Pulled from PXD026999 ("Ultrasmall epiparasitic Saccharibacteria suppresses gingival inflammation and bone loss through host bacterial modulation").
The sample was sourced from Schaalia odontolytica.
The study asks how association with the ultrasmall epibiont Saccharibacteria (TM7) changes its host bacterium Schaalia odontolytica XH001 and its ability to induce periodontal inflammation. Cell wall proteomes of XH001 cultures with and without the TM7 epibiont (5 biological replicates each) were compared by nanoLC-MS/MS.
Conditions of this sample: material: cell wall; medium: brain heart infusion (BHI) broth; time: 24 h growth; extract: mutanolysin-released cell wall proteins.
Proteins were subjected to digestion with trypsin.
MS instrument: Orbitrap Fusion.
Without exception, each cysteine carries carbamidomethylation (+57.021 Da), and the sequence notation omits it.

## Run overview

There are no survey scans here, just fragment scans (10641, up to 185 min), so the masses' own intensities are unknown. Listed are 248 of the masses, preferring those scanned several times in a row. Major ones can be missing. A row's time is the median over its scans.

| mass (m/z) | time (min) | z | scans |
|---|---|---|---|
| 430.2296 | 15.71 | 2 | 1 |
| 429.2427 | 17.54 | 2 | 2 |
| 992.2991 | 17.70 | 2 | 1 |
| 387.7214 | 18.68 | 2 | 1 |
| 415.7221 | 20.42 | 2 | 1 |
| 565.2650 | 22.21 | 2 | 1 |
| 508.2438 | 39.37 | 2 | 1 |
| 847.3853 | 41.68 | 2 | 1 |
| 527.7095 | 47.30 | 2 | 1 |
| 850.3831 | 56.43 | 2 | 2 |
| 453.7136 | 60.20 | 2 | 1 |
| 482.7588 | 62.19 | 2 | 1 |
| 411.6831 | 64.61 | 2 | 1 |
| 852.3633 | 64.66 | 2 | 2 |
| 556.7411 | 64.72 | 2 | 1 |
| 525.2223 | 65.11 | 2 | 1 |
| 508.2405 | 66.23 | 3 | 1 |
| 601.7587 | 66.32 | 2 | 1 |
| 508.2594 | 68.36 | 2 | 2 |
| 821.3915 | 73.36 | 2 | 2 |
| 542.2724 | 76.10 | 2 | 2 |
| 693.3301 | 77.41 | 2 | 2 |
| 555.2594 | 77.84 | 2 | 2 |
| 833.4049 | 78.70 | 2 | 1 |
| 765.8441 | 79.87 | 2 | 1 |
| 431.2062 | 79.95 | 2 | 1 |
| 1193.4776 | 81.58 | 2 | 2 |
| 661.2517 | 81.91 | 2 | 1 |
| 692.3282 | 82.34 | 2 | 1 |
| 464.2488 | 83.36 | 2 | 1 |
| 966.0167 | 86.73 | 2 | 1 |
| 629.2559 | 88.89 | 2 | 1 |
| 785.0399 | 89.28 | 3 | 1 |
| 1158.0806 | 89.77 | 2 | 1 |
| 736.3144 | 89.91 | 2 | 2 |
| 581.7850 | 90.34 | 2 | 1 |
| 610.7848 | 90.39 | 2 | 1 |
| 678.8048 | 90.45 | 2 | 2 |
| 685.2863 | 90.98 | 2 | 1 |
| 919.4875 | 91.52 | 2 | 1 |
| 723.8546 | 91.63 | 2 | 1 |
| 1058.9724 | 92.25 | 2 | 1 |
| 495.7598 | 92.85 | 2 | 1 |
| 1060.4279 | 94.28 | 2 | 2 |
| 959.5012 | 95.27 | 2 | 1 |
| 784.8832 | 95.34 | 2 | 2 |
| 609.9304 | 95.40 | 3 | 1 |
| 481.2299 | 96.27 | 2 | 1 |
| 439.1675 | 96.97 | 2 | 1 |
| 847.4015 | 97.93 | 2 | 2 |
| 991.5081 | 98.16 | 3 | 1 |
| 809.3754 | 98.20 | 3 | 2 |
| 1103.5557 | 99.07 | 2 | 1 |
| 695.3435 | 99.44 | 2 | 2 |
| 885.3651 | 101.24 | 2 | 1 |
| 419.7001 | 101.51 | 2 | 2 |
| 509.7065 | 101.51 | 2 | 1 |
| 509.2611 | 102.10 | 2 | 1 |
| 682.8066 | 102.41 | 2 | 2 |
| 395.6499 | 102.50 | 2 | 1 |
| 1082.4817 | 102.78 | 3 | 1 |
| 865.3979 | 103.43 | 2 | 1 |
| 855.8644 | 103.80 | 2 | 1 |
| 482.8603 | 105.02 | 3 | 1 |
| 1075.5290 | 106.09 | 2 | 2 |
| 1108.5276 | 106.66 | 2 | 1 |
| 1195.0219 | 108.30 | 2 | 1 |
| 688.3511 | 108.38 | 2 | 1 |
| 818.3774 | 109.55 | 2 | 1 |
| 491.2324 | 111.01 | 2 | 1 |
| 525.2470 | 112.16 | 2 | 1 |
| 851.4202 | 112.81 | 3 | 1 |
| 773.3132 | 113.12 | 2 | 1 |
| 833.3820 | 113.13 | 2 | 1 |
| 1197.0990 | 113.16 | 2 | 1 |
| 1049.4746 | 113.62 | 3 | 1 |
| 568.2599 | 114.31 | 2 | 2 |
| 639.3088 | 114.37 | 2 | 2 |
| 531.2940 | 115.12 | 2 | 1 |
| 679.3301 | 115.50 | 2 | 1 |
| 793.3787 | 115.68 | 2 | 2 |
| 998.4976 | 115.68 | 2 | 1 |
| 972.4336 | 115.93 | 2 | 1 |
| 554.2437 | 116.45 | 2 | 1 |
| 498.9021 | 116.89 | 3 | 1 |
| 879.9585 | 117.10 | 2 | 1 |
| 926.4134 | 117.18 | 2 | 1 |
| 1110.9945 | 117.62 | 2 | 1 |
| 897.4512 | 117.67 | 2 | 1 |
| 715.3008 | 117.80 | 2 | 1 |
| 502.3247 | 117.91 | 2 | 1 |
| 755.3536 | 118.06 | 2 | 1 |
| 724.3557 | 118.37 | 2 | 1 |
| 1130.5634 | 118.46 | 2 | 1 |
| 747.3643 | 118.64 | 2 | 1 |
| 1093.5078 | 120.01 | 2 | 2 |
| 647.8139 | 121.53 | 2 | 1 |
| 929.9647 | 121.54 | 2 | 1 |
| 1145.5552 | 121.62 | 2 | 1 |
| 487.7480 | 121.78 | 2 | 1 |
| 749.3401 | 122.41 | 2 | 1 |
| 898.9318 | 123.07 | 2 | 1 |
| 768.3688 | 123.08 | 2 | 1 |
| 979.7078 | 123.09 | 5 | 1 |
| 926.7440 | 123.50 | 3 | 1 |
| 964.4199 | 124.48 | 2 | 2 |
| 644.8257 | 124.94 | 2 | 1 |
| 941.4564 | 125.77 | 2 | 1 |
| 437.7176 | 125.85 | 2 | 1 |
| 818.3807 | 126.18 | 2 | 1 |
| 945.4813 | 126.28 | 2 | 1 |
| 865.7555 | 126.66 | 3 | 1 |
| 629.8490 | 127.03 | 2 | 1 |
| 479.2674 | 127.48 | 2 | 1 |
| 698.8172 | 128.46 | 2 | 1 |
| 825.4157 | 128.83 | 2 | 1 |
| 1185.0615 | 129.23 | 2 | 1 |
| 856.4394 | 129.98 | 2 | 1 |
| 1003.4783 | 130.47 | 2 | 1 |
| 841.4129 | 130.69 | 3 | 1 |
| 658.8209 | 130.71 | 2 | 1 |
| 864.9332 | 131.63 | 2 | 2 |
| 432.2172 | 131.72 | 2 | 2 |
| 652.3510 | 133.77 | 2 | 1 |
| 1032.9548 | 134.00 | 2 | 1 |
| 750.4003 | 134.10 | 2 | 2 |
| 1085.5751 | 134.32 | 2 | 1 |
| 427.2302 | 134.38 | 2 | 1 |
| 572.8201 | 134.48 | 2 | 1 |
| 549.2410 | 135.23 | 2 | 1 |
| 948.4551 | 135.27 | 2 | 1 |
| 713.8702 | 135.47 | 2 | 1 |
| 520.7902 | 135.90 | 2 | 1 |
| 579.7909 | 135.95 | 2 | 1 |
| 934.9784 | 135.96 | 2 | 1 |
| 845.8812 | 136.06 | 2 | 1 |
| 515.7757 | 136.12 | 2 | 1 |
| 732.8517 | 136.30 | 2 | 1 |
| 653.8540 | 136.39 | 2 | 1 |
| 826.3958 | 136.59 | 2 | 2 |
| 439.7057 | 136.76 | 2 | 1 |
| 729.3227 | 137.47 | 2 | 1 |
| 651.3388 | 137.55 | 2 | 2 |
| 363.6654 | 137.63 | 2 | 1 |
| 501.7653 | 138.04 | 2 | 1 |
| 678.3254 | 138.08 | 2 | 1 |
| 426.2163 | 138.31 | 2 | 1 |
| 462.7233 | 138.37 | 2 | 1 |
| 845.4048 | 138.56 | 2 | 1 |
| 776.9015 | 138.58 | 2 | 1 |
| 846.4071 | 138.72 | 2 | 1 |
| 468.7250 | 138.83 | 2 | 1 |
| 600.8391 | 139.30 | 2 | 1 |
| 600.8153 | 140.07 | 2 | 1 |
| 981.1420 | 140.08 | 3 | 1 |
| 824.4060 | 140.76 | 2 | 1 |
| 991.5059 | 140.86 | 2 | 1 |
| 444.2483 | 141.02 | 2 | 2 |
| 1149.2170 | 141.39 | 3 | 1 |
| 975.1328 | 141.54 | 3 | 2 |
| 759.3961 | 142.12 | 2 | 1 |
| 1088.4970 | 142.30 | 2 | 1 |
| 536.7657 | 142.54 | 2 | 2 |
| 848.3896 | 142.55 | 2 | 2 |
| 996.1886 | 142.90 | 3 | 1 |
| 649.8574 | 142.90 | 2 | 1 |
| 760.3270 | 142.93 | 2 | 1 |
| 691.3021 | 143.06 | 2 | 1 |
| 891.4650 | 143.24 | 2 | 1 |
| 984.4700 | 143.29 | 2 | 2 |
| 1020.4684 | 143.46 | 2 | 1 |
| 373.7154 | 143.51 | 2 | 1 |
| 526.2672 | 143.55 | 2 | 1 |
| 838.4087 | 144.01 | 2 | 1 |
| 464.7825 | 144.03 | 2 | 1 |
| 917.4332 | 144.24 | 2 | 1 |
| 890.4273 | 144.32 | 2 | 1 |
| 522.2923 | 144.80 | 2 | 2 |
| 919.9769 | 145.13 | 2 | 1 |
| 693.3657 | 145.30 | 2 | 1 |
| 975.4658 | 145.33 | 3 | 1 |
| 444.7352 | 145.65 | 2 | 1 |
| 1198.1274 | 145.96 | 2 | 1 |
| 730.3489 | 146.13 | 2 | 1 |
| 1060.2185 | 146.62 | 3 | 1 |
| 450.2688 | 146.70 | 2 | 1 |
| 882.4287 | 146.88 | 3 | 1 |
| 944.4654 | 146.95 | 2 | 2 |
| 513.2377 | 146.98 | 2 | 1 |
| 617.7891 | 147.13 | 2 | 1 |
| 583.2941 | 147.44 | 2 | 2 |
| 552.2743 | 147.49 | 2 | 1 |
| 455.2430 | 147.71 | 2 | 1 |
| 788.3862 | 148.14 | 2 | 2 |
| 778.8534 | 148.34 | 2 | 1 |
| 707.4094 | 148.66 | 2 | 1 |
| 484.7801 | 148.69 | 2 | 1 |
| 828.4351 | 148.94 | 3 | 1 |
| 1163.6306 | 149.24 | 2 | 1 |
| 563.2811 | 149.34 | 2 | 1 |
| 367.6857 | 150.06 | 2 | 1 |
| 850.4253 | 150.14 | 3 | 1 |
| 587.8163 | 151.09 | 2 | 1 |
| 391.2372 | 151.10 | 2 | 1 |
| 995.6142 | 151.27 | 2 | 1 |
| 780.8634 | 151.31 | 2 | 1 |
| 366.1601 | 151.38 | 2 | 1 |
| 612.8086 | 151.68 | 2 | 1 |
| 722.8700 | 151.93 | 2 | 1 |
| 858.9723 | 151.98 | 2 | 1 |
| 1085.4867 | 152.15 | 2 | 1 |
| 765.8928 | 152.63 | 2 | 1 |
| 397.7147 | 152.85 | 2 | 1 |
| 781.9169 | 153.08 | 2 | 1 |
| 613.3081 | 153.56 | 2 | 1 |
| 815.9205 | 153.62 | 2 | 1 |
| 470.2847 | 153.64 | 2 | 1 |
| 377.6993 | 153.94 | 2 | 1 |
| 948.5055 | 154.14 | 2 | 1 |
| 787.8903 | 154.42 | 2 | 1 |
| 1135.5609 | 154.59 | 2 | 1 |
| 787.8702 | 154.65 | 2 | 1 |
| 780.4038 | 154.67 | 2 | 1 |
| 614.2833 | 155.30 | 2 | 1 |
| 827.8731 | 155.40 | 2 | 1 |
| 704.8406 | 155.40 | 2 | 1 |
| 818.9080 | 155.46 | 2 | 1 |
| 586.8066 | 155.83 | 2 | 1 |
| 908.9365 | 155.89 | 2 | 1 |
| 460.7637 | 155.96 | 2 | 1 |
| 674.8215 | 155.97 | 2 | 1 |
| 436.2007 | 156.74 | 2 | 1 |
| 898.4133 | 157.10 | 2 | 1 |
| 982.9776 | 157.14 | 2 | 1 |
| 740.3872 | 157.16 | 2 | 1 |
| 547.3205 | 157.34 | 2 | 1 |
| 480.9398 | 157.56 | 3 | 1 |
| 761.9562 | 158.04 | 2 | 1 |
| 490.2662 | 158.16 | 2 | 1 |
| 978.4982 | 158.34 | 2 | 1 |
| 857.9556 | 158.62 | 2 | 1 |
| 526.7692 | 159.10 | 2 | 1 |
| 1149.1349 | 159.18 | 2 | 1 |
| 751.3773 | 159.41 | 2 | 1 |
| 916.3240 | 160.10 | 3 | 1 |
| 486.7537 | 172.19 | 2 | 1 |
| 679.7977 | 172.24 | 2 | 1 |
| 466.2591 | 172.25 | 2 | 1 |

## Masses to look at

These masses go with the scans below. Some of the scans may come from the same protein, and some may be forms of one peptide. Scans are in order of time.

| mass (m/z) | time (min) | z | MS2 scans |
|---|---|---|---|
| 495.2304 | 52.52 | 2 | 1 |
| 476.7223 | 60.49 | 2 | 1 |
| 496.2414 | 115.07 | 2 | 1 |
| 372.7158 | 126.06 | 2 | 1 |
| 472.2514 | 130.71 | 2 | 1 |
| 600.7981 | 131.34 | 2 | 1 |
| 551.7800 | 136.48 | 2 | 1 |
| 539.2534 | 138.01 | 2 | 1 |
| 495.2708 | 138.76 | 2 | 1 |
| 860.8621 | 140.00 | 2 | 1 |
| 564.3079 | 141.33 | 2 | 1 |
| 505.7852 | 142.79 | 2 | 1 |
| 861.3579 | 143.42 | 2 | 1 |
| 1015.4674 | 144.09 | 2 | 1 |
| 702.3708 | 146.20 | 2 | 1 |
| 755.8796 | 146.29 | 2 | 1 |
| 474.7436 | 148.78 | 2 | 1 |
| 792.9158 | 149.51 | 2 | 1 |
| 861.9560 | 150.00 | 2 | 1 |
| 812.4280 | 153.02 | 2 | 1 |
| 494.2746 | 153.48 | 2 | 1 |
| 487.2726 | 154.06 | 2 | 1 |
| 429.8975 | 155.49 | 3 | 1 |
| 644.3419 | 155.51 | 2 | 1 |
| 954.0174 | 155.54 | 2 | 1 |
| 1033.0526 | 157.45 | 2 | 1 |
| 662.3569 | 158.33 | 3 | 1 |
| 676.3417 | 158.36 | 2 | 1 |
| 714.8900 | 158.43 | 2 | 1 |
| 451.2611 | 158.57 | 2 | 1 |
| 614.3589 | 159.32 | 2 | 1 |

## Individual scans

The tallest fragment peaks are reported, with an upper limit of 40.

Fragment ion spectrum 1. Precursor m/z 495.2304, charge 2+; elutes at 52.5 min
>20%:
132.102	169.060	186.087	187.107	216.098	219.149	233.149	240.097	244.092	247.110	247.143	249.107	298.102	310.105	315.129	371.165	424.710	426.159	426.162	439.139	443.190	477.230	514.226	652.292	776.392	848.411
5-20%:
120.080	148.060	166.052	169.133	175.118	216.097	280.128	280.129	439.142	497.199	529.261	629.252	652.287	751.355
Best match: ANEQADQTL
Match confidence: 0.99
Runners-up: n/a
Source protein: Tryptophan--tRNA ligase (APY09_06715, A0A0V8RT72)
Ions assigned:
* 132.102 = y1
* 233.149 = y2
* 186.087 = b2
* 315.129 = b3
* 443.190 = b4
* 514.226 = b5
* 629.252 = b6
* 529.261 = y5-H2O
* 169.060 = b2-NH3
* 298.102 = b3-NH3
* 426.162 = b4-NH3
* 497.199 = b5-NH3

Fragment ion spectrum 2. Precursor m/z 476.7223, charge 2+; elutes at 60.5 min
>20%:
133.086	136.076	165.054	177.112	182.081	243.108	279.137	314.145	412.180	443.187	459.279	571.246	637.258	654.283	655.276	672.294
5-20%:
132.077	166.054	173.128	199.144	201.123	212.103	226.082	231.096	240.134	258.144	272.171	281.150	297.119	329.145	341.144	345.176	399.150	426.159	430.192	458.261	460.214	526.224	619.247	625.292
Best match: NQAEQTVY
Match confidence: 0.99
Runners-up: n/a
Source protein: Chaperone protein DnaK (dnaK, A0A0V8RYB4)
Ions assigned:
* 182.081 = y1
* 281.150 = y2
* 243.108 = b2
* 314.145 = b3
* 443.187 = b4
* 571.246 = b5
* 672.294 = b6
* 226.082 = b2-NH3
* 297.119 = b3-NH3
* 426.159 = b4-NH3
* 654.283 = b6-H2O
* 173.128 = internal TV-CO
* 201.123 = internal TV
* 329.145 = internal QAE
* 430.192 = internal AEQT
* 136.076 = Y immonium

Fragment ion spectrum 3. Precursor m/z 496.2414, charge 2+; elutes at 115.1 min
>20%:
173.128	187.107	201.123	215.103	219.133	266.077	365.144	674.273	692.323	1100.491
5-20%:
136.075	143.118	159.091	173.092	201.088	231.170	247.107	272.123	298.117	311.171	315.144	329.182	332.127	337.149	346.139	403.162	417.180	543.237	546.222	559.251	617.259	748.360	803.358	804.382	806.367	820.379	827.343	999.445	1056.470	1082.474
Best match: DVMAEAGVTV
Match confidence: 0.99
Runners-up: n/a
Source protein: Chaperone protein DnaK (dnaK, A0A0V8RYB4)
Ions assigned:
* 219.133 = y2
* 215.103 = b2
* 346.139 = b3
* 417.180 = b4
* 546.222 = b5
* 617.259 = b6
* 201.123 = y2-H2O
* 187.107 = a2
* 173.092 = internal AE-CO
* 201.088 = internal AE
* 272.123 = internal AEA
* 329.182 = internal AGVT
* 332.127 = internal MAE
* 403.162 = internal MAEA

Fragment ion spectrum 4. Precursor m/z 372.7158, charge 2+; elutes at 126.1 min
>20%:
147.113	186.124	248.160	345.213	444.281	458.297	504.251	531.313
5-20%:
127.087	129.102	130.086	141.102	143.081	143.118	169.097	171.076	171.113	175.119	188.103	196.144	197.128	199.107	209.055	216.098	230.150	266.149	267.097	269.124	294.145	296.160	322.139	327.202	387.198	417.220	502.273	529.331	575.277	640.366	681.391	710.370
Best match: NTAIPTK
Match confidence: 0.98
Runners-up: n/a
Source protein: Chaperone protein DnaK (dnaK, A0A0V8RYB4)
Ions assigned:
* 147.113 = y1
* 248.160 = y2
* 345.213 = y3
* 458.297 = y4
* 529.331 = y5
* 216.098 = b2
* 129.102 = y1-H2O
* 130.086 = y1-NH3
* 230.150 = y2-H2O
* 327.202 = y3-H2O
* 269.124 = b3-H2O
* 188.103 = a2
* 171.113 = internal PT-CO
* 199.107 = internal PT

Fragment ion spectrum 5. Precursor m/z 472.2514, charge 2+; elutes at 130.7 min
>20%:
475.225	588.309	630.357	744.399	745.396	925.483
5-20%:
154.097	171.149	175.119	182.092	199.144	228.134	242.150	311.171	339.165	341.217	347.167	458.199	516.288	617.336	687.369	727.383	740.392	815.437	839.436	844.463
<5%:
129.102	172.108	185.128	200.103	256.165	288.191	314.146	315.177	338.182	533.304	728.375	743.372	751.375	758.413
Best match: QAGVIQGDR
Match confidence: 0.99
Runners-up: n/a
Source protein: Chaperone protein DnaK (dnaK, A0A0V8RYB4)
Ions assigned:
* 175.119 = y1
* 347.167 = y3
* 475.225 = y4
* 588.309 = y5
* 744.399 = y7
* 815.437 = y8
* 200.103 = b2
* 458.199 = y4-NH3
* 182.092 = b2-H2O
* 338.182 = b4-H2O
* 339.165 = b4-NH3
* 751.375 = b8-H2O
* 172.108 = a2
* 228.134 = internal AGV
* 341.217 = internal VIQ

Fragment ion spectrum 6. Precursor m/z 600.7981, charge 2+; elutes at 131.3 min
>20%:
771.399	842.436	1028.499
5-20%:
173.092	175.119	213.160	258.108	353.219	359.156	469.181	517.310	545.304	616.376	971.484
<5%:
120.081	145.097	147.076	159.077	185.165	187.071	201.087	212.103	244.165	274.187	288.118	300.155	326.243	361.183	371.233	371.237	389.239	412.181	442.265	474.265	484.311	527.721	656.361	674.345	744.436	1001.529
Best match: ATGEAPEAIADR
Match confidence: 0.99
Runners-up: n/a
Source protein: Tryptophan--tRNA ligase (APY09_06715, A0A0V8RT72)
Ions assigned:
* 175.119 = y1
* 361.183 = y3
* 474.265 = y4
* 545.304 = y5
* 674.345 = y6
* 771.399 = y7
* 842.436 = y8
* 971.484 = y9
* 1028.499 = y10
* 173.092 = b2
* 359.156 = b4
* 212.103 = b3-H2O
* 412.181 = b5-H2O
* 145.097 = a2
* 159.077 = internal TG
* 187.071 = internal GE
* 201.087 = internal EA
* 258.108 = internal GEA
* 288.118 = internal TGE
* 300.155 = internal IAD

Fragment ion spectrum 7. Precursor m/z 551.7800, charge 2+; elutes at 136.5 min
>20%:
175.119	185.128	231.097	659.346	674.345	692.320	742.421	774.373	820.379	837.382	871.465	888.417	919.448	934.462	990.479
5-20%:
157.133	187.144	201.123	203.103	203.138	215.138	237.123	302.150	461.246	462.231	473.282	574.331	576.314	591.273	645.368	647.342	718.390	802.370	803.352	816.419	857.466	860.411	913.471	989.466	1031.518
Best match: LTNDGELANR
Match confidence: 0.98
Runners-up: n/a
Source protein: Pseudouridine synthase (APY09_07890, A0A0V8RQI0)
Ions assigned:
* 175.119 = y1
* 473.282 = y4
* 659.346 = y6
* 774.373 = y7
* 888.417 = y8
* 989.466 = y9
* 215.138 = b2
* 187.144 = a2
Probable co-eluting peptide: TEEPALASQR (2+, m/z 551.28): b2 231.097, y4 461.246, y5 574.331, y6 645.368, y7 742.421, y8 871.465

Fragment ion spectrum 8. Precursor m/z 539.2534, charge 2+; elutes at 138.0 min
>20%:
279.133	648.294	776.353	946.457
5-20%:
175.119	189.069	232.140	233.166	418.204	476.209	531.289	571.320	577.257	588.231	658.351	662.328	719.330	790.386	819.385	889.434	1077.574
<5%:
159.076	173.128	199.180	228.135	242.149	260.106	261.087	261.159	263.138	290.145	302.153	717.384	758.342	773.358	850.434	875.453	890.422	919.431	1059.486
Best match: ASEQMIADGR
Match confidence: 0.99
Runners-up: n/a
Source protein: Pseudouridine synthase (APY09_07890, A0A0V8RQI0)
Ions assigned:
* 175.119 = y1
* 232.140 = y2
* 418.204 = y4
* 531.289 = y5
* 662.328 = y6
* 790.386 = y7
* 919.431 = y8
* 159.076 = b2
* 773.358 = y7-NH3

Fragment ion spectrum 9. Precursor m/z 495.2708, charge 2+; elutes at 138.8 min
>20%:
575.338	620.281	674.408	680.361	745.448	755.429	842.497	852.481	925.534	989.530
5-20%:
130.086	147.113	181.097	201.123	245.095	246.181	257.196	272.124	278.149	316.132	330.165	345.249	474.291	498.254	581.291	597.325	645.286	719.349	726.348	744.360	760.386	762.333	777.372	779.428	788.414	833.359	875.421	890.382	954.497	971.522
Best match: M(+15.99)PAVTEVVK
Match confidence: 0.99
Runners-up: n/a
Source protein: Chaperone protein DnaK (dnaK, A0A0V8RYB4)
Ions assigned:
* 147.113 = y1
* 246.181 = y2
* 345.249 = y3
* 474.291 = y4
* 575.338 = y5
* 674.408 = y6
* 745.448 = y7
* 842.497 = y8
* 245.095 = b2
* 316.132 = b3
* 645.286 = b6
* 744.360 = b7
* 130.086 = y1-NH3
* 181.097 = b2-CH4SO
* 581.291 = b6-CH4SO
* 680.361 = b7-CH4SO
* 726.348 = b7-H2O
* 779.428 = b8-CH4SO
* 989.530 = p
* 330.165 = internal VTE
* 498.254 = internal PAVTE
* 597.325 = internal PAVTEV

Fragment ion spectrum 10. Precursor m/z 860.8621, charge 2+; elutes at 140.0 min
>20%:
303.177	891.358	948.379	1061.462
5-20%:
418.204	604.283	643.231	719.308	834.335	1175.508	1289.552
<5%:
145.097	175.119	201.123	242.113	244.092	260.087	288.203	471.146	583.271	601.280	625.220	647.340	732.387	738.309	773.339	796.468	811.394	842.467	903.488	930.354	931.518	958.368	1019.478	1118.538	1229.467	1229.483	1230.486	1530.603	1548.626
Best match: ATSGDNNLGGDDWDQR
Match confidence: 0.99
Runners-up: n/a
Source protein: Chaperone protein DnaK (dnaK, A0A0V8RYB4)
Ions assigned:
* 175.119 = y1
* 303.177 = y2
* 418.204 = y3
* 604.283 = y4
* 719.308 = y5
* 834.335 = y6
* 891.358 = y7
* 948.379 = y8
* 1061.462 = y9
* 1175.508 = y10
* 1289.552 = y11
* 1548.626 = y14
* 773.339 = b8
* 242.113 = b3-H2O
* 643.231 = b7-NH3
* 145.097 = a2
* 244.092 = internal DQ
* 260.087 = internal SGD

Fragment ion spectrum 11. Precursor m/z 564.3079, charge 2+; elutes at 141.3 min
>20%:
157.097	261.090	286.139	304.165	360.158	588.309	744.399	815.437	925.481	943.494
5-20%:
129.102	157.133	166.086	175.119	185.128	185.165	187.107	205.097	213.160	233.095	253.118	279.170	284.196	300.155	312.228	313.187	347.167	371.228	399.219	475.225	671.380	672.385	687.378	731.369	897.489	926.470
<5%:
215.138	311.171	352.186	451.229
Relative to scan 5, this peptide measures about 184.11 Da heavier. The peaks in common include scan 5's y1, y3, y4, y5, y7 and y8.
Best match: ALQAGVIQGDR
Match confidence: 0.90
Runners-up: n/a
Source protein: Chaperone protein DnaK (dnaK, A0A0V8RYB4)
Ions assigned:
* 175.119 = y1
* 347.167 = y3
* 475.225 = y4
* 588.309 = y5
* 687.378 = y6
* 744.399 = y7
* 815.437 = y8
* 943.494 = y9
* 185.128 = b2
* 313.187 = b3
* 399.219 = y8-H2O^2
* 925.481 = y9-H2O
* 926.470 = y9-NH3
* 157.133 = a2
* 129.102 = internal GV-CO
* 157.097 = internal GV
* 185.165 = internal VI-CO
* 213.160 = internal VI

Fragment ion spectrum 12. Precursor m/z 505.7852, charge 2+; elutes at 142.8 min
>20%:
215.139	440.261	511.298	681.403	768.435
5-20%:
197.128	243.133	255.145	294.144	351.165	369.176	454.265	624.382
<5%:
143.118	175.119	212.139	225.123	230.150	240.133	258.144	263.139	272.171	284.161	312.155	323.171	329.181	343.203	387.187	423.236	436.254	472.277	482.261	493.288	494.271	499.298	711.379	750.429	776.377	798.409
Best match: ELSGIAPAPR
Match confidence: 0.99
Runners-up: n/a
Source protein: Chaperone protein DnaK (dnaK, A0A0V8RYB4)
Ions assigned:
* 175.119 = y1
* 272.171 = y2
* 440.261 = y4
* 511.298 = y5
* 624.382 = y6
* 681.403 = y7
* 768.435 = y8
* 243.133 = b2
* 387.187 = b4
* 255.145 = y2-NH3
* 423.236 = y4-NH3
* 494.271 = y5-NH3
* 750.429 = y8-H2O
* 225.123 = b2-H2O
* 312.155 = b3-H2O
* 369.176 = b4-H2O
* 482.261 = b5-H2O
* 215.139 = a2
* 240.133 = internal APA
* 258.144 = internal LSG
* 329.181 = internal SGIA

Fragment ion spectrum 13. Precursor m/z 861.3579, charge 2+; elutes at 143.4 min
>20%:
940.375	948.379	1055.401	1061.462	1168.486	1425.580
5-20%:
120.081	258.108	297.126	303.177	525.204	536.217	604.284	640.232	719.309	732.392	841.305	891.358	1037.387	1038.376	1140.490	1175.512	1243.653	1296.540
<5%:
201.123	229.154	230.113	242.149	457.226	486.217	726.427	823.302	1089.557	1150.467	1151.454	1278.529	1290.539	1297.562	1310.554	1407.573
Compared with scan 10, the neutral mass is about 0.99 Da heavier. Recurring here: scan 10's y2, y4, y5, y7, y8, y9 and y10. Shifted by that mass: scan 10's y11 to 1290.539.
Best match: ATSGDN(+0.98)NLGGDDWDQR
Match confidence: 0.90
Runners-up: ATSGDNNLGGDDWDQR at M+1 [0.05]
Source protein: Chaperone protein DnaK (dnaK, A0A0V8RYB4)
Ions assigned for the leading candidate:
* 303.177 = y2
* 604.284 = y4
* 719.309 = y5
* 891.358 = y7
* 948.379 = y8
* 1061.462 = y9
* 1175.512 = y10
* 1290.539 = y11

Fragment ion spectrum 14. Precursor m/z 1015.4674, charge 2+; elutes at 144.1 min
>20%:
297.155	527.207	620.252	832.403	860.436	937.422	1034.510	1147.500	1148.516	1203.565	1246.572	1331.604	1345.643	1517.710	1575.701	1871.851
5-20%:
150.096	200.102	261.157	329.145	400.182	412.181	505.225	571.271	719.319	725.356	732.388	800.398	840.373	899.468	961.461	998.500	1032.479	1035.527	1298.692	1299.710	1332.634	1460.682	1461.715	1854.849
Best match: SAPAQDDVVDAEIVDEDNK
Match confidence: 0.99
Runners-up: n/a
Source protein: Chaperone protein DnaK (dnaK, A0A0V8RYB4)
Ions assigned:
* 261.157 = y2
* 505.225 = y4
* 620.252 = y5
* 719.319 = y6
* 832.403 = y7
* 961.461 = y8
* 1032.479 = y9
* 1147.500 = y10
* 1246.572 = y11
* 1345.643 = y12
* 1460.682 = y13
* 1575.701 = y14
* 1871.851 = y17
* 1854.849 = y17-NH3
* 200.102 = internal AQ
* 297.155 = internal PAQ
* 412.181 = internal PAQD
* 527.207 = internal PAQDD

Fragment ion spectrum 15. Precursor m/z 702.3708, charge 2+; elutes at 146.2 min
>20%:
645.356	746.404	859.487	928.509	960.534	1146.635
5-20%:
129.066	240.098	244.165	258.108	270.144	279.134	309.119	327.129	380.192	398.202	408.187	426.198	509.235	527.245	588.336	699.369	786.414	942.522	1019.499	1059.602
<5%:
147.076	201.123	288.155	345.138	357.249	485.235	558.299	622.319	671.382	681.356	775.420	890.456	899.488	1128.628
Best match: EQSVTITGGSSLPK
Match confidence: 0.99
Runners-up: n/a
Source protein: Chaperone protein DnaK (dnaK, A0A0V8RYB4)
Ions assigned:
* 244.165 = y2
* 357.249 = y3
* 588.336 = y6
* 645.356 = y7
* 746.404 = y8
* 859.487 = y9
* 960.534 = y10
* 1059.602 = y11
* 1146.635 = y12
* 258.108 = b2
* 345.138 = b3
* 942.522 = y10-H2O
* 1128.628 = y12-H2O
* 240.098 = b2-H2O
* 327.129 = b3-H2O
* 426.198 = b4-H2O
* 527.245 = b5-H2O
* 201.123 = internal VT
* 270.144 = internal SVT-H2O
* 288.155 = internal SVT

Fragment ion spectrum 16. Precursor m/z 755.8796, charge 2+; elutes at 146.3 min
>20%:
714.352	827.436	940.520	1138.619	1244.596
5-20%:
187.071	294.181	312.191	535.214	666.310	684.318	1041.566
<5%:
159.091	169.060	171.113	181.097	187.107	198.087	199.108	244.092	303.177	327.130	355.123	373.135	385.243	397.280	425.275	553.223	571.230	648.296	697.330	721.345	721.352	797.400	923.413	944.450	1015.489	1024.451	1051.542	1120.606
Best match: EGGEPTIIPNAEGAR
Match confidence: 0.99
Runners-up: n/a
Source protein: Chaperone protein DnaK (dnaK, A0A0V8RYB4)
Ions assigned:
* 303.177 = y3
* 714.352 = y7
* 827.436 = y8
* 940.520 = y9
* 1041.566 = y10
* 1138.619 = y11
* 187.071 = b2
* 244.092 = b3
* 373.135 = b4
* 571.230 = b6
* 684.318 = b7
* 797.400 = b8
* 697.330 = y7-NH3
* 1120.606 = y11-H2O
* 169.060 = b2-H2O
* 355.123 = b4-H2O
* 553.223 = b6-H2O
* 666.310 = b7-H2O
* 171.113 = internal PT-CO
* 181.097 = internal PT-H2O
* 199.108 = internal PT
* 294.181 = internal PTI-H2O
* 312.191 = internal PTI
* 425.275 = internal PTII

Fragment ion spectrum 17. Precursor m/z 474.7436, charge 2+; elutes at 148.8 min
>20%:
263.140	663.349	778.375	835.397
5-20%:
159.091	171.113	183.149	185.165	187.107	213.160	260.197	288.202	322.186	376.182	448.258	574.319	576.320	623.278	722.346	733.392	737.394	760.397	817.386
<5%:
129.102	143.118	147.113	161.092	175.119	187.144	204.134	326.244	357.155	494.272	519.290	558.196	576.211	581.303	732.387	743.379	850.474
Best match: IGDSGAGMLK
Match confidence: 0.99
Runners-up: n/a
Source protein: Tryptophan--tRNA ligase (APY09_06715, A0A0V8RT72)
Ions assigned:
* 147.113 = y1
* 260.197 = y2
* 448.258 = y4
* 519.290 = y5
* 576.320 = y6
* 663.349 = y7
* 778.375 = y8
* 835.397 = y9
* 171.113 = b2
* 129.102 = y1-H2O
* 817.386 = y9-H2O
* 143.118 = a2

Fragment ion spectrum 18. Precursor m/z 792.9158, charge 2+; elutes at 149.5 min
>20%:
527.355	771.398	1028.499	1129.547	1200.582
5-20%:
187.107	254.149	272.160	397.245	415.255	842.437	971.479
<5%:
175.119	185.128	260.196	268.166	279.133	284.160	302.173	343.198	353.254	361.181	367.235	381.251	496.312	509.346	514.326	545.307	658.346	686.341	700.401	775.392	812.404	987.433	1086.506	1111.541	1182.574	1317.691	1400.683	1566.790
Relative to scan 6, the neutral mass is about 384.24 Da heavier. Recurring here: that scan's y1, y3, y5, y7, y8, y9 and y10.
Best match: LASLATGEAPEAIADR
Match confidence: 0.99
Runners-up: n/a
Source protein: Tryptophan--tRNA ligase (APY09_06715, A0A0V8RT72)
Ions assigned:
* 175.119 = y1
* 361.181 = y3
* 545.307 = y5
* 771.398 = y7
* 842.437 = y8
* 971.479 = y9
* 1028.499 = y10
* 1129.547 = y11
* 1200.582 = y12
* 185.128 = b2
* 272.160 = b3
* 1111.541 = y11-H2O
* 1182.574 = y12-H2O
* 254.149 = b3-H2O
* 367.235 = b4-H2O
* 343.198 = internal ASLA

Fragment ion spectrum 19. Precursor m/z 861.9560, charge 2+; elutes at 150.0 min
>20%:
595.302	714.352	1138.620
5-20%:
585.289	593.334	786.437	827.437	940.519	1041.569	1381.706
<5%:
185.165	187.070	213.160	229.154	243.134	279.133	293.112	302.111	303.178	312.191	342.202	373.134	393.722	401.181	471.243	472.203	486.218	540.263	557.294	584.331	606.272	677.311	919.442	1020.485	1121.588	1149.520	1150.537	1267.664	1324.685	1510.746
Against scan 16, this peptide measures about 212.15 Da heavier. Shared peaks include scan 16's y3, y7, y8, y9, y10 and y11. Moved by the same mass: scan 16's b4 to 585.289 (b6 here).
Best match: VLEGGEPTIIPNAEGAR
Match confidence: 0.99
Runners-up: n/a
Source protein: Chaperone protein DnaK (dnaK, A0A0V8RYB4)
Ions assigned:
* 303.178 = y3
* 714.352 = y7
* 827.437 = y8
* 940.519 = y9
* 1041.569 = y10
* 1138.620 = y11
* 1267.664 = y12
* 1324.685 = y13
* 1381.706 = y14
* 1510.746 = y15
* 213.160 = b2
* 342.202 = b3
* 585.289 = b6
* 1121.588 = y11-NH3
* 185.165 = a2
* 557.294 = a6
* 187.070 = internal EG
* 243.134 = internal LE
* 312.191 = internal PTI
* 373.134 = internal EGGE

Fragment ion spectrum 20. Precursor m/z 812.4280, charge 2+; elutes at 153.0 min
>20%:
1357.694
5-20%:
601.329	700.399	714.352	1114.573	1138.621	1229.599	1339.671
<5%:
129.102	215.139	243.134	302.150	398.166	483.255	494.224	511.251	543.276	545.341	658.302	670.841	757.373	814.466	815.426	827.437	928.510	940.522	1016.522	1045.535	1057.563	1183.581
Relative to scan 19, this peptide measures about 99.06 Da lighter. The peaks in common include that scan's y7, y8, y9 and y11.
Best match: LEGGEPTIIPNAEGAR
Match confidence: 0.85
Runners-up: n/a
Source protein: Chaperone protein DnaK (dnaK, A0A0V8RYB4)
Ions assigned:
* 714.352 = y7
* 827.437 = y8
* 940.522 = y9
* 1138.621 = y11
* 243.134 = b2
* 215.139 = a2

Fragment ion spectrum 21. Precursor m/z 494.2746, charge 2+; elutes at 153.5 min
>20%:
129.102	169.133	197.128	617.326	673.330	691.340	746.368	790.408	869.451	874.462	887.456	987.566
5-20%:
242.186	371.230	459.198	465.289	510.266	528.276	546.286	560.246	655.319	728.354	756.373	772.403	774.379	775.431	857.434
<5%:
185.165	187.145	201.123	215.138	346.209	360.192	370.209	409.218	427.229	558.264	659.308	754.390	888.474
Best match: LKEAAEQAK
Match confidence: 0.90
Runners-up: n/a
Source protein: Chaperone protein DnaK (dnaK, A0A0V8RYB4)
Ions assigned:
* 346.209 = y3
* 546.286 = y5
* 617.326 = y6
* 746.368 = y7
* 874.462 = y8
* 242.186 = b2
* 371.230 = b3
* 129.102 = y1-H2O
* 201.123 = y2-NH3
* 528.276 = y5-H2O
* 728.354 = y7-H2O
* 857.434 = y8-NH3

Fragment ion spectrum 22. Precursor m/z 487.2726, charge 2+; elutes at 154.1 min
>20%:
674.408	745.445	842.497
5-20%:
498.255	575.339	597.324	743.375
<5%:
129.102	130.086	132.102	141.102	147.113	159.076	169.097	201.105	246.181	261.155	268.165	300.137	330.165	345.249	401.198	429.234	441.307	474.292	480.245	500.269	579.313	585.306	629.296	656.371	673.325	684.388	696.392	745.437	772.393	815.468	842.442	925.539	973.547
Against scan 9, the neutral mass is about 16.00 Da lighter. Recurring here: that scan's y1, y2, y3, y4, y5, y6, y7 and y8. Moved by the same mass: scan 9's b3 to 300.137, b6 to 629.296.
Best match: MPAVTEVVK
Match confidence: 0.99
Runners-up: n/a
Source protein: Chaperone protein DnaK (dnaK, A0A0V8RYB4)
Ions assigned:
* 147.113 = y1
* 246.181 = y2
* 345.249 = y3
* 474.292 = y4
* 575.339 = y5
* 674.408 = y6
* 745.445 = y7
* 842.497 = y8
* 300.137 = b3
* 629.296 = b6
* 129.102 = y1-H2O
* 130.086 = y1-NH3
* 201.105 = a2
* 141.102 = internal PA-CO
* 169.097 = internal PA
* 268.165 = internal PAV
* 330.165 = internal VTE
* 429.234 = internal VTEV
* 498.255 = internal PAVTE
* 597.324 = internal PAVTEV

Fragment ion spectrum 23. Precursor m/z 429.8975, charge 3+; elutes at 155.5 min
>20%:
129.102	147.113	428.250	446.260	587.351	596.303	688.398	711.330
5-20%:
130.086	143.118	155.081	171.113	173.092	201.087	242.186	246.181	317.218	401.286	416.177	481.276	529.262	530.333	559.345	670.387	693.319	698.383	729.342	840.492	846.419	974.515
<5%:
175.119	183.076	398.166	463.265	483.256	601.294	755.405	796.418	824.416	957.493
Best match: EALKGDDIEAVK
Match confidence: 0.99
Runners-up: n/a
Source protein: Chaperone protein DnaK (dnaK, A0A0V8RYB4)
Ions assigned:
* 147.113 = y1
* 246.181 = y2
* 317.218 = y3
* 446.260 = y4
* 559.345 = y5
* 846.419 = y8
* 974.515 = y9
* 201.087 = b2
* 729.342 = b7
* 129.102 = y1-H2O
* 130.086 = y1-NH3
* 428.250 = y4-H2O
* 957.493 = y9-NH3
* 183.076 = b2-H2O
* 481.276 = b5-H2O
* 596.303 = b6-H2O
* 711.330 = b7-H2O
* 824.416 = b8-H2O
* 173.092 = a2
* 143.118 = internal AV-CO
* 171.113 = internal AV
* 242.186 = internal LK
* 416.177 = internal KGDD

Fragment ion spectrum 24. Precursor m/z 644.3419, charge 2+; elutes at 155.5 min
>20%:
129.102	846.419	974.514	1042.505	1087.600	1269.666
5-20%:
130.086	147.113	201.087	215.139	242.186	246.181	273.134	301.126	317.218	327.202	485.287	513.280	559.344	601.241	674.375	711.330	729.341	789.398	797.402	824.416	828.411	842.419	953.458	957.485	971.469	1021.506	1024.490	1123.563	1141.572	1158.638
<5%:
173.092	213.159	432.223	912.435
The same neutral mass as scan 23, in a different charge state and at about the same time. The peaks in common include scan 23's b2, b7, y1, y2, y3, y5, y8 and y9.
Best match: EALKGDDIEAVK
Match confidence: 0.99
Runners-up: n/a
Source protein: Chaperone protein DnaK (dnaK, A0A0V8RYB4)
Ions assigned:
* 147.113 = y1
* 246.181 = y2
* 317.218 = y3
* 559.344 = y5
* 674.375 = y6
* 789.398 = y7
* 846.419 = y8
* 974.514 = y9
* 1087.600 = y10
* 1158.638 = y11
* 201.087 = b2
* 729.341 = b7
* 842.419 = b8
* 971.469 = b9
* 1042.505 = b10
* 1141.572 = b11
* 129.102 = y1-H2O
* 130.086 = y1-NH3
* 828.411 = y8-H2O
* 957.485 = y9-NH3
* 711.330 = b7-H2O
* 824.416 = b8-H2O
* 953.458 = b9-H2O
* 1024.490 = b10-H2O
* 1123.563 = b11-H2O
* 173.092 = a2
* 242.186 = internal LK

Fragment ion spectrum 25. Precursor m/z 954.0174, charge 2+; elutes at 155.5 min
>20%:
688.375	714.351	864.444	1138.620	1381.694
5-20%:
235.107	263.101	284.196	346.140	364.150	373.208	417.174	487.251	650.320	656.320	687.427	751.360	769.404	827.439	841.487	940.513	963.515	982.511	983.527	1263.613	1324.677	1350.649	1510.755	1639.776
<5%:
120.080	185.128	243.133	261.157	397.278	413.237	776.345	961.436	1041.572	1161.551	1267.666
Compared with scan 19, this peptide measures about 184.12 Da heavier. Recurring here: that scan's y8, y9, y10, y11, y12, y13, y14 and y15. Shifted by that mass: that scan's b2 to 397.278 (b4 here), b6 to 769.404 (b8 here).
Best match: IAVLEGGEPTIIPNAEGAR
Match confidence: 0.99
Runners-up: n/a
Source protein: Chaperone protein DnaK (dnaK, A0A0V8RYB4)
Ions assigned:
* 714.351 = y7
* 827.439 = y8
* 940.513 = y9
* 1041.572 = y10
* 1138.620 = y11
* 1267.666 = y12
* 1324.677 = y13
* 1381.694 = y14
* 1510.755 = y15
* 185.128 = b2
* 284.196 = b3
* 397.278 = b4
* 769.404 = b8
* 243.133 = internal LE
* 413.237 = internal AVLE

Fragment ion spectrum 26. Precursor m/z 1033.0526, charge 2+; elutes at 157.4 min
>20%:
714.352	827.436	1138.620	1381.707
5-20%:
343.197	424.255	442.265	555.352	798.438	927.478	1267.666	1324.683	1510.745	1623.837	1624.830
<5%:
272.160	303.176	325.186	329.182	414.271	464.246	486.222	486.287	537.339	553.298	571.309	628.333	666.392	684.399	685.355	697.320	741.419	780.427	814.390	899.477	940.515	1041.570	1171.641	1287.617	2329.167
Relative to scan 25, the neutral mass is about 158.07 Da heavier. Recurring here: that scan's y8, y9, y10, y11, y12, y13, y14 and y15. Moved by the same mass: that scan's b2 to 343.197 (b4 here), b3 to 442.265 (b5 here), b4 to 555.352 (b6 here), b8 to 927.478 (b10 here).
Best match: SAIAVLEGGEPTIIPNAEGAR
Match confidence: 0.99
Runners-up: n/a
Source protein: Chaperone protein DnaK (dnaK, A0A0V8RYB4)
Ions assigned:
* 303.176 = y3
* 714.352 = y7
* 827.436 = y8
* 940.515 = y9
* 1041.570 = y10
* 1138.620 = y11
* 1267.666 = y12
* 1324.683 = y13
* 1381.707 = y14
* 1510.745 = y15
* 1623.837 = y16
* 272.160 = b3
* 343.197 = b4
* 442.265 = b5
* 555.352 = b6
* 684.399 = b7
* 741.419 = b8
* 798.438 = b9
* 927.478 = b10
* 697.320 = y7-NH3
* 325.186 = b4-H2O
* 424.255 = b5-H2O
* 537.339 = b6-H2O
* 780.427 = b9-H2O
* 414.271 = a5
* 899.477 = a10
* 1624.830 = y16 13C

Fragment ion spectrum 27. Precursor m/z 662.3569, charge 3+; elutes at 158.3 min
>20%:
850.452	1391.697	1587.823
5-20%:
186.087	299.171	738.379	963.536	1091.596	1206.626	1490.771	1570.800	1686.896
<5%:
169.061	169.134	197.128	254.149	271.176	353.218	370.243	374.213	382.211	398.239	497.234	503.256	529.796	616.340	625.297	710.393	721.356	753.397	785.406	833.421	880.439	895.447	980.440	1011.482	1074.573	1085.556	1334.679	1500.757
Best match: ANIVPVGQDQLPHLEQAR
Match confidence: 0.99
Runners-up: n/a
Source protein: Tryptophan--tRNA ligase (APY09_06715, A0A0V8RT72)
Ions assigned:
* 374.213 = y3
* 503.256 = y4
* 616.340 = y5
* 753.397 = y6
* 850.452 = y7
* 963.536 = y8
* 1091.596 = y9
* 1206.626 = y10
* 1334.679 = y11
* 1391.697 = y12
* 1490.771 = y13
* 1587.823 = y14
* 1686.896 = y15
* 186.087 = b2
* 299.171 = b3
* 398.239 = b4
* 833.421 = y7-NH3
* 1074.573 = y9-NH3
* 1570.800 = y14-NH3
* 785.406 = y14-H2O^2
* 169.061 = b2-NH3
* 271.176 = a3
* 370.243 = a4
* 169.134 = internal VP-CO
* 197.128 = internal VP
* 254.149 = internal PVG
* 353.218 = internal VPVG
* 382.211 = internal PVGQ
* 497.234 = internal PVGQD
* 625.297 = internal PVGQDQ

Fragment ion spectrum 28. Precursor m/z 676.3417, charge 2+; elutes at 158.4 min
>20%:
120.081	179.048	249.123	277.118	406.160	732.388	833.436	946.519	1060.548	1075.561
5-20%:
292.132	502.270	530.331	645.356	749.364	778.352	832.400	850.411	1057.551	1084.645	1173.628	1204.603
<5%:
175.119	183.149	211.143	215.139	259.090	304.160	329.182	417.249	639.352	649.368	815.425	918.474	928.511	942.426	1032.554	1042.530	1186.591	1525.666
Best match: FEELTSDLLER
Match confidence: 0.99
Runners-up: n/a
Source protein: Chaperone protein DnaK (dnaK, A0A0V8RYB4)
Ions assigned:
* 175.119 = y1
* 304.160 = y2
* 417.249 = y3
* 530.331 = y4
* 645.356 = y5
* 732.388 = y6
* 833.436 = y7
* 946.519 = y8
* 1075.561 = y9
* 1204.603 = y10
* 277.118 = b2
* 406.160 = b3
* 815.425 = y7-H2O
* 928.511 = y8-H2O
* 1057.551 = y9-H2O
* 1186.591 = y10-H2O
* 249.123 = a2
* 215.139 = internal LT
* 259.090 = internal EE
* 120.081 = F immonium

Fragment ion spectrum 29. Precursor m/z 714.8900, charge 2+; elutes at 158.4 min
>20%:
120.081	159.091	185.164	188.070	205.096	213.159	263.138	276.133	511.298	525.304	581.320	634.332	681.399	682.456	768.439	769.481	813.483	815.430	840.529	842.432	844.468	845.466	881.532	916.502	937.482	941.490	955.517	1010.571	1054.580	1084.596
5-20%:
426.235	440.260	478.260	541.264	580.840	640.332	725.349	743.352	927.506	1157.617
Relative to scan 12, this peptide measures about 418.21 Da heavier. The peaks in common include that scan's y4, y5, y7 and y8.
Best match: LGTFELSGIAPAPR
Match confidence: 0.90
Runners-up: n/a
Source protein: Chaperone protein DnaK (dnaK, A0A0V8RYB4)
Ions assigned:
* 440.260 = y4
* 511.298 = y5
* 681.399 = y7
* 768.439 = y8
* 881.532 = y9
* 1010.571 = y10
* 1157.617 = b12
* 120.081 = F immonium

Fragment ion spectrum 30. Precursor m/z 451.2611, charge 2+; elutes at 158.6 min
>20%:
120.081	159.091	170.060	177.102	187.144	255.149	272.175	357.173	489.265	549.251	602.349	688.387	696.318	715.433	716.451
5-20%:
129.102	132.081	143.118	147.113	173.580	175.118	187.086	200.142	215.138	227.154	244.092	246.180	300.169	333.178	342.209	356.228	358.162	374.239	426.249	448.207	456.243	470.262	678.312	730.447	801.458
Best match: WLIDQVK
Match confidence: 0.99
Runners-up: n/a
Source protein: Chaperone protein DnaK (dnaK, A0A0V8RYB4)
Ions assigned:
* 147.113 = y1
* 246.180 = y2
* 374.239 = y3
* 489.265 = y4
* 602.349 = y5
* 715.433 = y6
* 300.169 = b2
* 129.102 = y1-H2O
* 356.228 = y3-H2O
* 272.175 = a2
* 357.173 = internal IDQ
* 456.243 = internal IDQV
* 470.262 = internal LIDQ
* 159.091 = W immonium

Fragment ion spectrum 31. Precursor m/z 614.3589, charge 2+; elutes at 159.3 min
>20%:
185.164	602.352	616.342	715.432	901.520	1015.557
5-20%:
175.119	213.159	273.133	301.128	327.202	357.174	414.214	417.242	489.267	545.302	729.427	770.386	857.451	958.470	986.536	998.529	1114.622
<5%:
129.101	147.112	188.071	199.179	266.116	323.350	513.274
Against scan 30, the neutral mass is about 326.20 Da heavier. The peaks in common include scan 30's y1, y4, y5 and y6.
Best match: IVNWLIDQVK
Match confidence: 0.99
Runners-up: n/a
Source protein: Chaperone protein DnaK (dnaK, A0A0V8RYB4)
Ions assigned:
* 147.112 = y1
* 489.267 = y4
* 602.352 = y5
* 715.432 = y6
* 901.520 = y7
* 1015.557 = y8
* 1114.622 = y9
* 213.159 = b2
* 327.202 = b3
* 513.274 = b4
* 129.101 = y1-H2O
* 998.529 = y8-NH3
* 185.164 = a2
* 273.133 = internal NW-CO
* 301.128 = internal NW
* 357.174 = internal IDQ
* 414.214 = internal NWL

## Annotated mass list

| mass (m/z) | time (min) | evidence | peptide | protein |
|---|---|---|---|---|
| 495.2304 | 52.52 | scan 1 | ANEQADQTL | Tryptophan--tRNA ligase (A0A0V8RT72) |
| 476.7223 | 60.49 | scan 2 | NQAEQTVY | dnaK |
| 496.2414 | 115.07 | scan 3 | DVMAEAGVTV | dnaK |
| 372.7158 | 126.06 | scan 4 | NTAIPTK | dnaK |
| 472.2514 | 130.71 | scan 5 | QAGVIQGDR | dnaK |
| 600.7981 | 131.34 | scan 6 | ATGEAPEAIADR | Tryptophan--tRNA ligase (A0A0V8RT72) |
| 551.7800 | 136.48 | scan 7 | LTNDGELANR | Pseudouridine synthase (A0A0V8RQI0) |
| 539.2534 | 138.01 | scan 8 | ASEQMIADGR | Pseudouridine synthase (A0A0V8RQI0) |
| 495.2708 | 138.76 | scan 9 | M(+15.99)PAVTEVVK | dnaK |
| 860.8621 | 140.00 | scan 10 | ATSGDNNLGGDDWDQR | dnaK |
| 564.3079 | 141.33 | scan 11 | ALQAGVIQGDR | dnaK |
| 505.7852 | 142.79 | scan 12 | ELSGIAPAPR | dnaK |
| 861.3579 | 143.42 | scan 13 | ATSGDN(+0.98)NLGGDDWDQR | dnaK |
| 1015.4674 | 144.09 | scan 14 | SAPAQDDVVDAEIVDEDNK | dnaK |
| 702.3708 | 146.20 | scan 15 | EQSVTITGGSSLPK | dnaK |
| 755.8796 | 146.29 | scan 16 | EGGEPTIIPNAEGAR | dnaK |
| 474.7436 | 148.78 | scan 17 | IGDSGAGMLK | Tryptophan--tRNA ligase (A0A0V8RT72) |
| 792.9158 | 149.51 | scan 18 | LASLATGEAPEAIADR | Tryptophan--tRNA ligase (A0A0V8RT72) |
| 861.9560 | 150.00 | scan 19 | VLEGGEPTIIPNAEGAR | dnaK |
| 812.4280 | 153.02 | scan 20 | LEGGEPTIIPNAEGAR | dnaK |
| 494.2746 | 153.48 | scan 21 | LKEAAEQAK | dnaK |
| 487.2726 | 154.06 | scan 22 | MPAVTEVVK | dnaK |
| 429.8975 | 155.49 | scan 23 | EALKGDDIEAVK | dnaK |
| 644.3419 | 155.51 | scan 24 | EALKGDDIEAVK | dnaK |
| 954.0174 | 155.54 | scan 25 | IAVLEGGEPTIIPNAEGAR | dnaK |
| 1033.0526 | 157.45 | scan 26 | SAIAVLEGGEPTIIPNAEGAR | dnaK |
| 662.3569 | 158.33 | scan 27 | ANIVPVGQDQLPHLEQAR | Tryptophan--tRNA ligase (A0A0V8RT72) |
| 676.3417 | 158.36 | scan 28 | FEELTSDLLER | dnaK |
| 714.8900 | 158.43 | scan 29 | LGTFELSGIAPAPR | dnaK |
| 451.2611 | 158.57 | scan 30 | WLIDQVK | dnaK |
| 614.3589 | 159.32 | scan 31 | IVNWLIDQVK | dnaK |

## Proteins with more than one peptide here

- Scans 1, 6, 17, 18 and 27: 5 peptides of Tryptophan--tRNA ligase (APY09_06715, A0A0V8RT72). These scans cover residues 177-194, 283-308 and 347-355 of its 366 residues.
- Scans 2, 3, 4, 5, 9, 10, 11, 12, 13, 14, 15, 16, 19, 20, 21, 22, 23, 24, 25, 26, 28, 29, 30 and 31: 21 peptides of Chaperone protein DnaK (dnaK, A0A0V8RYB4). These scans cover residues 14-34, 197-222, 239-247, 282-292, 299-308, 323-331, 354-364, 393-399, 432-445, 474-487, 515-522, 552-563 and 593-611 of its 611 residues.
- Scans 7 and 8: 2 peptides of Pseudouridine synthase (APY09_07890, A0A0V8RQI0). These scans cover residues 27-36 and 123-132 of its 249 residues.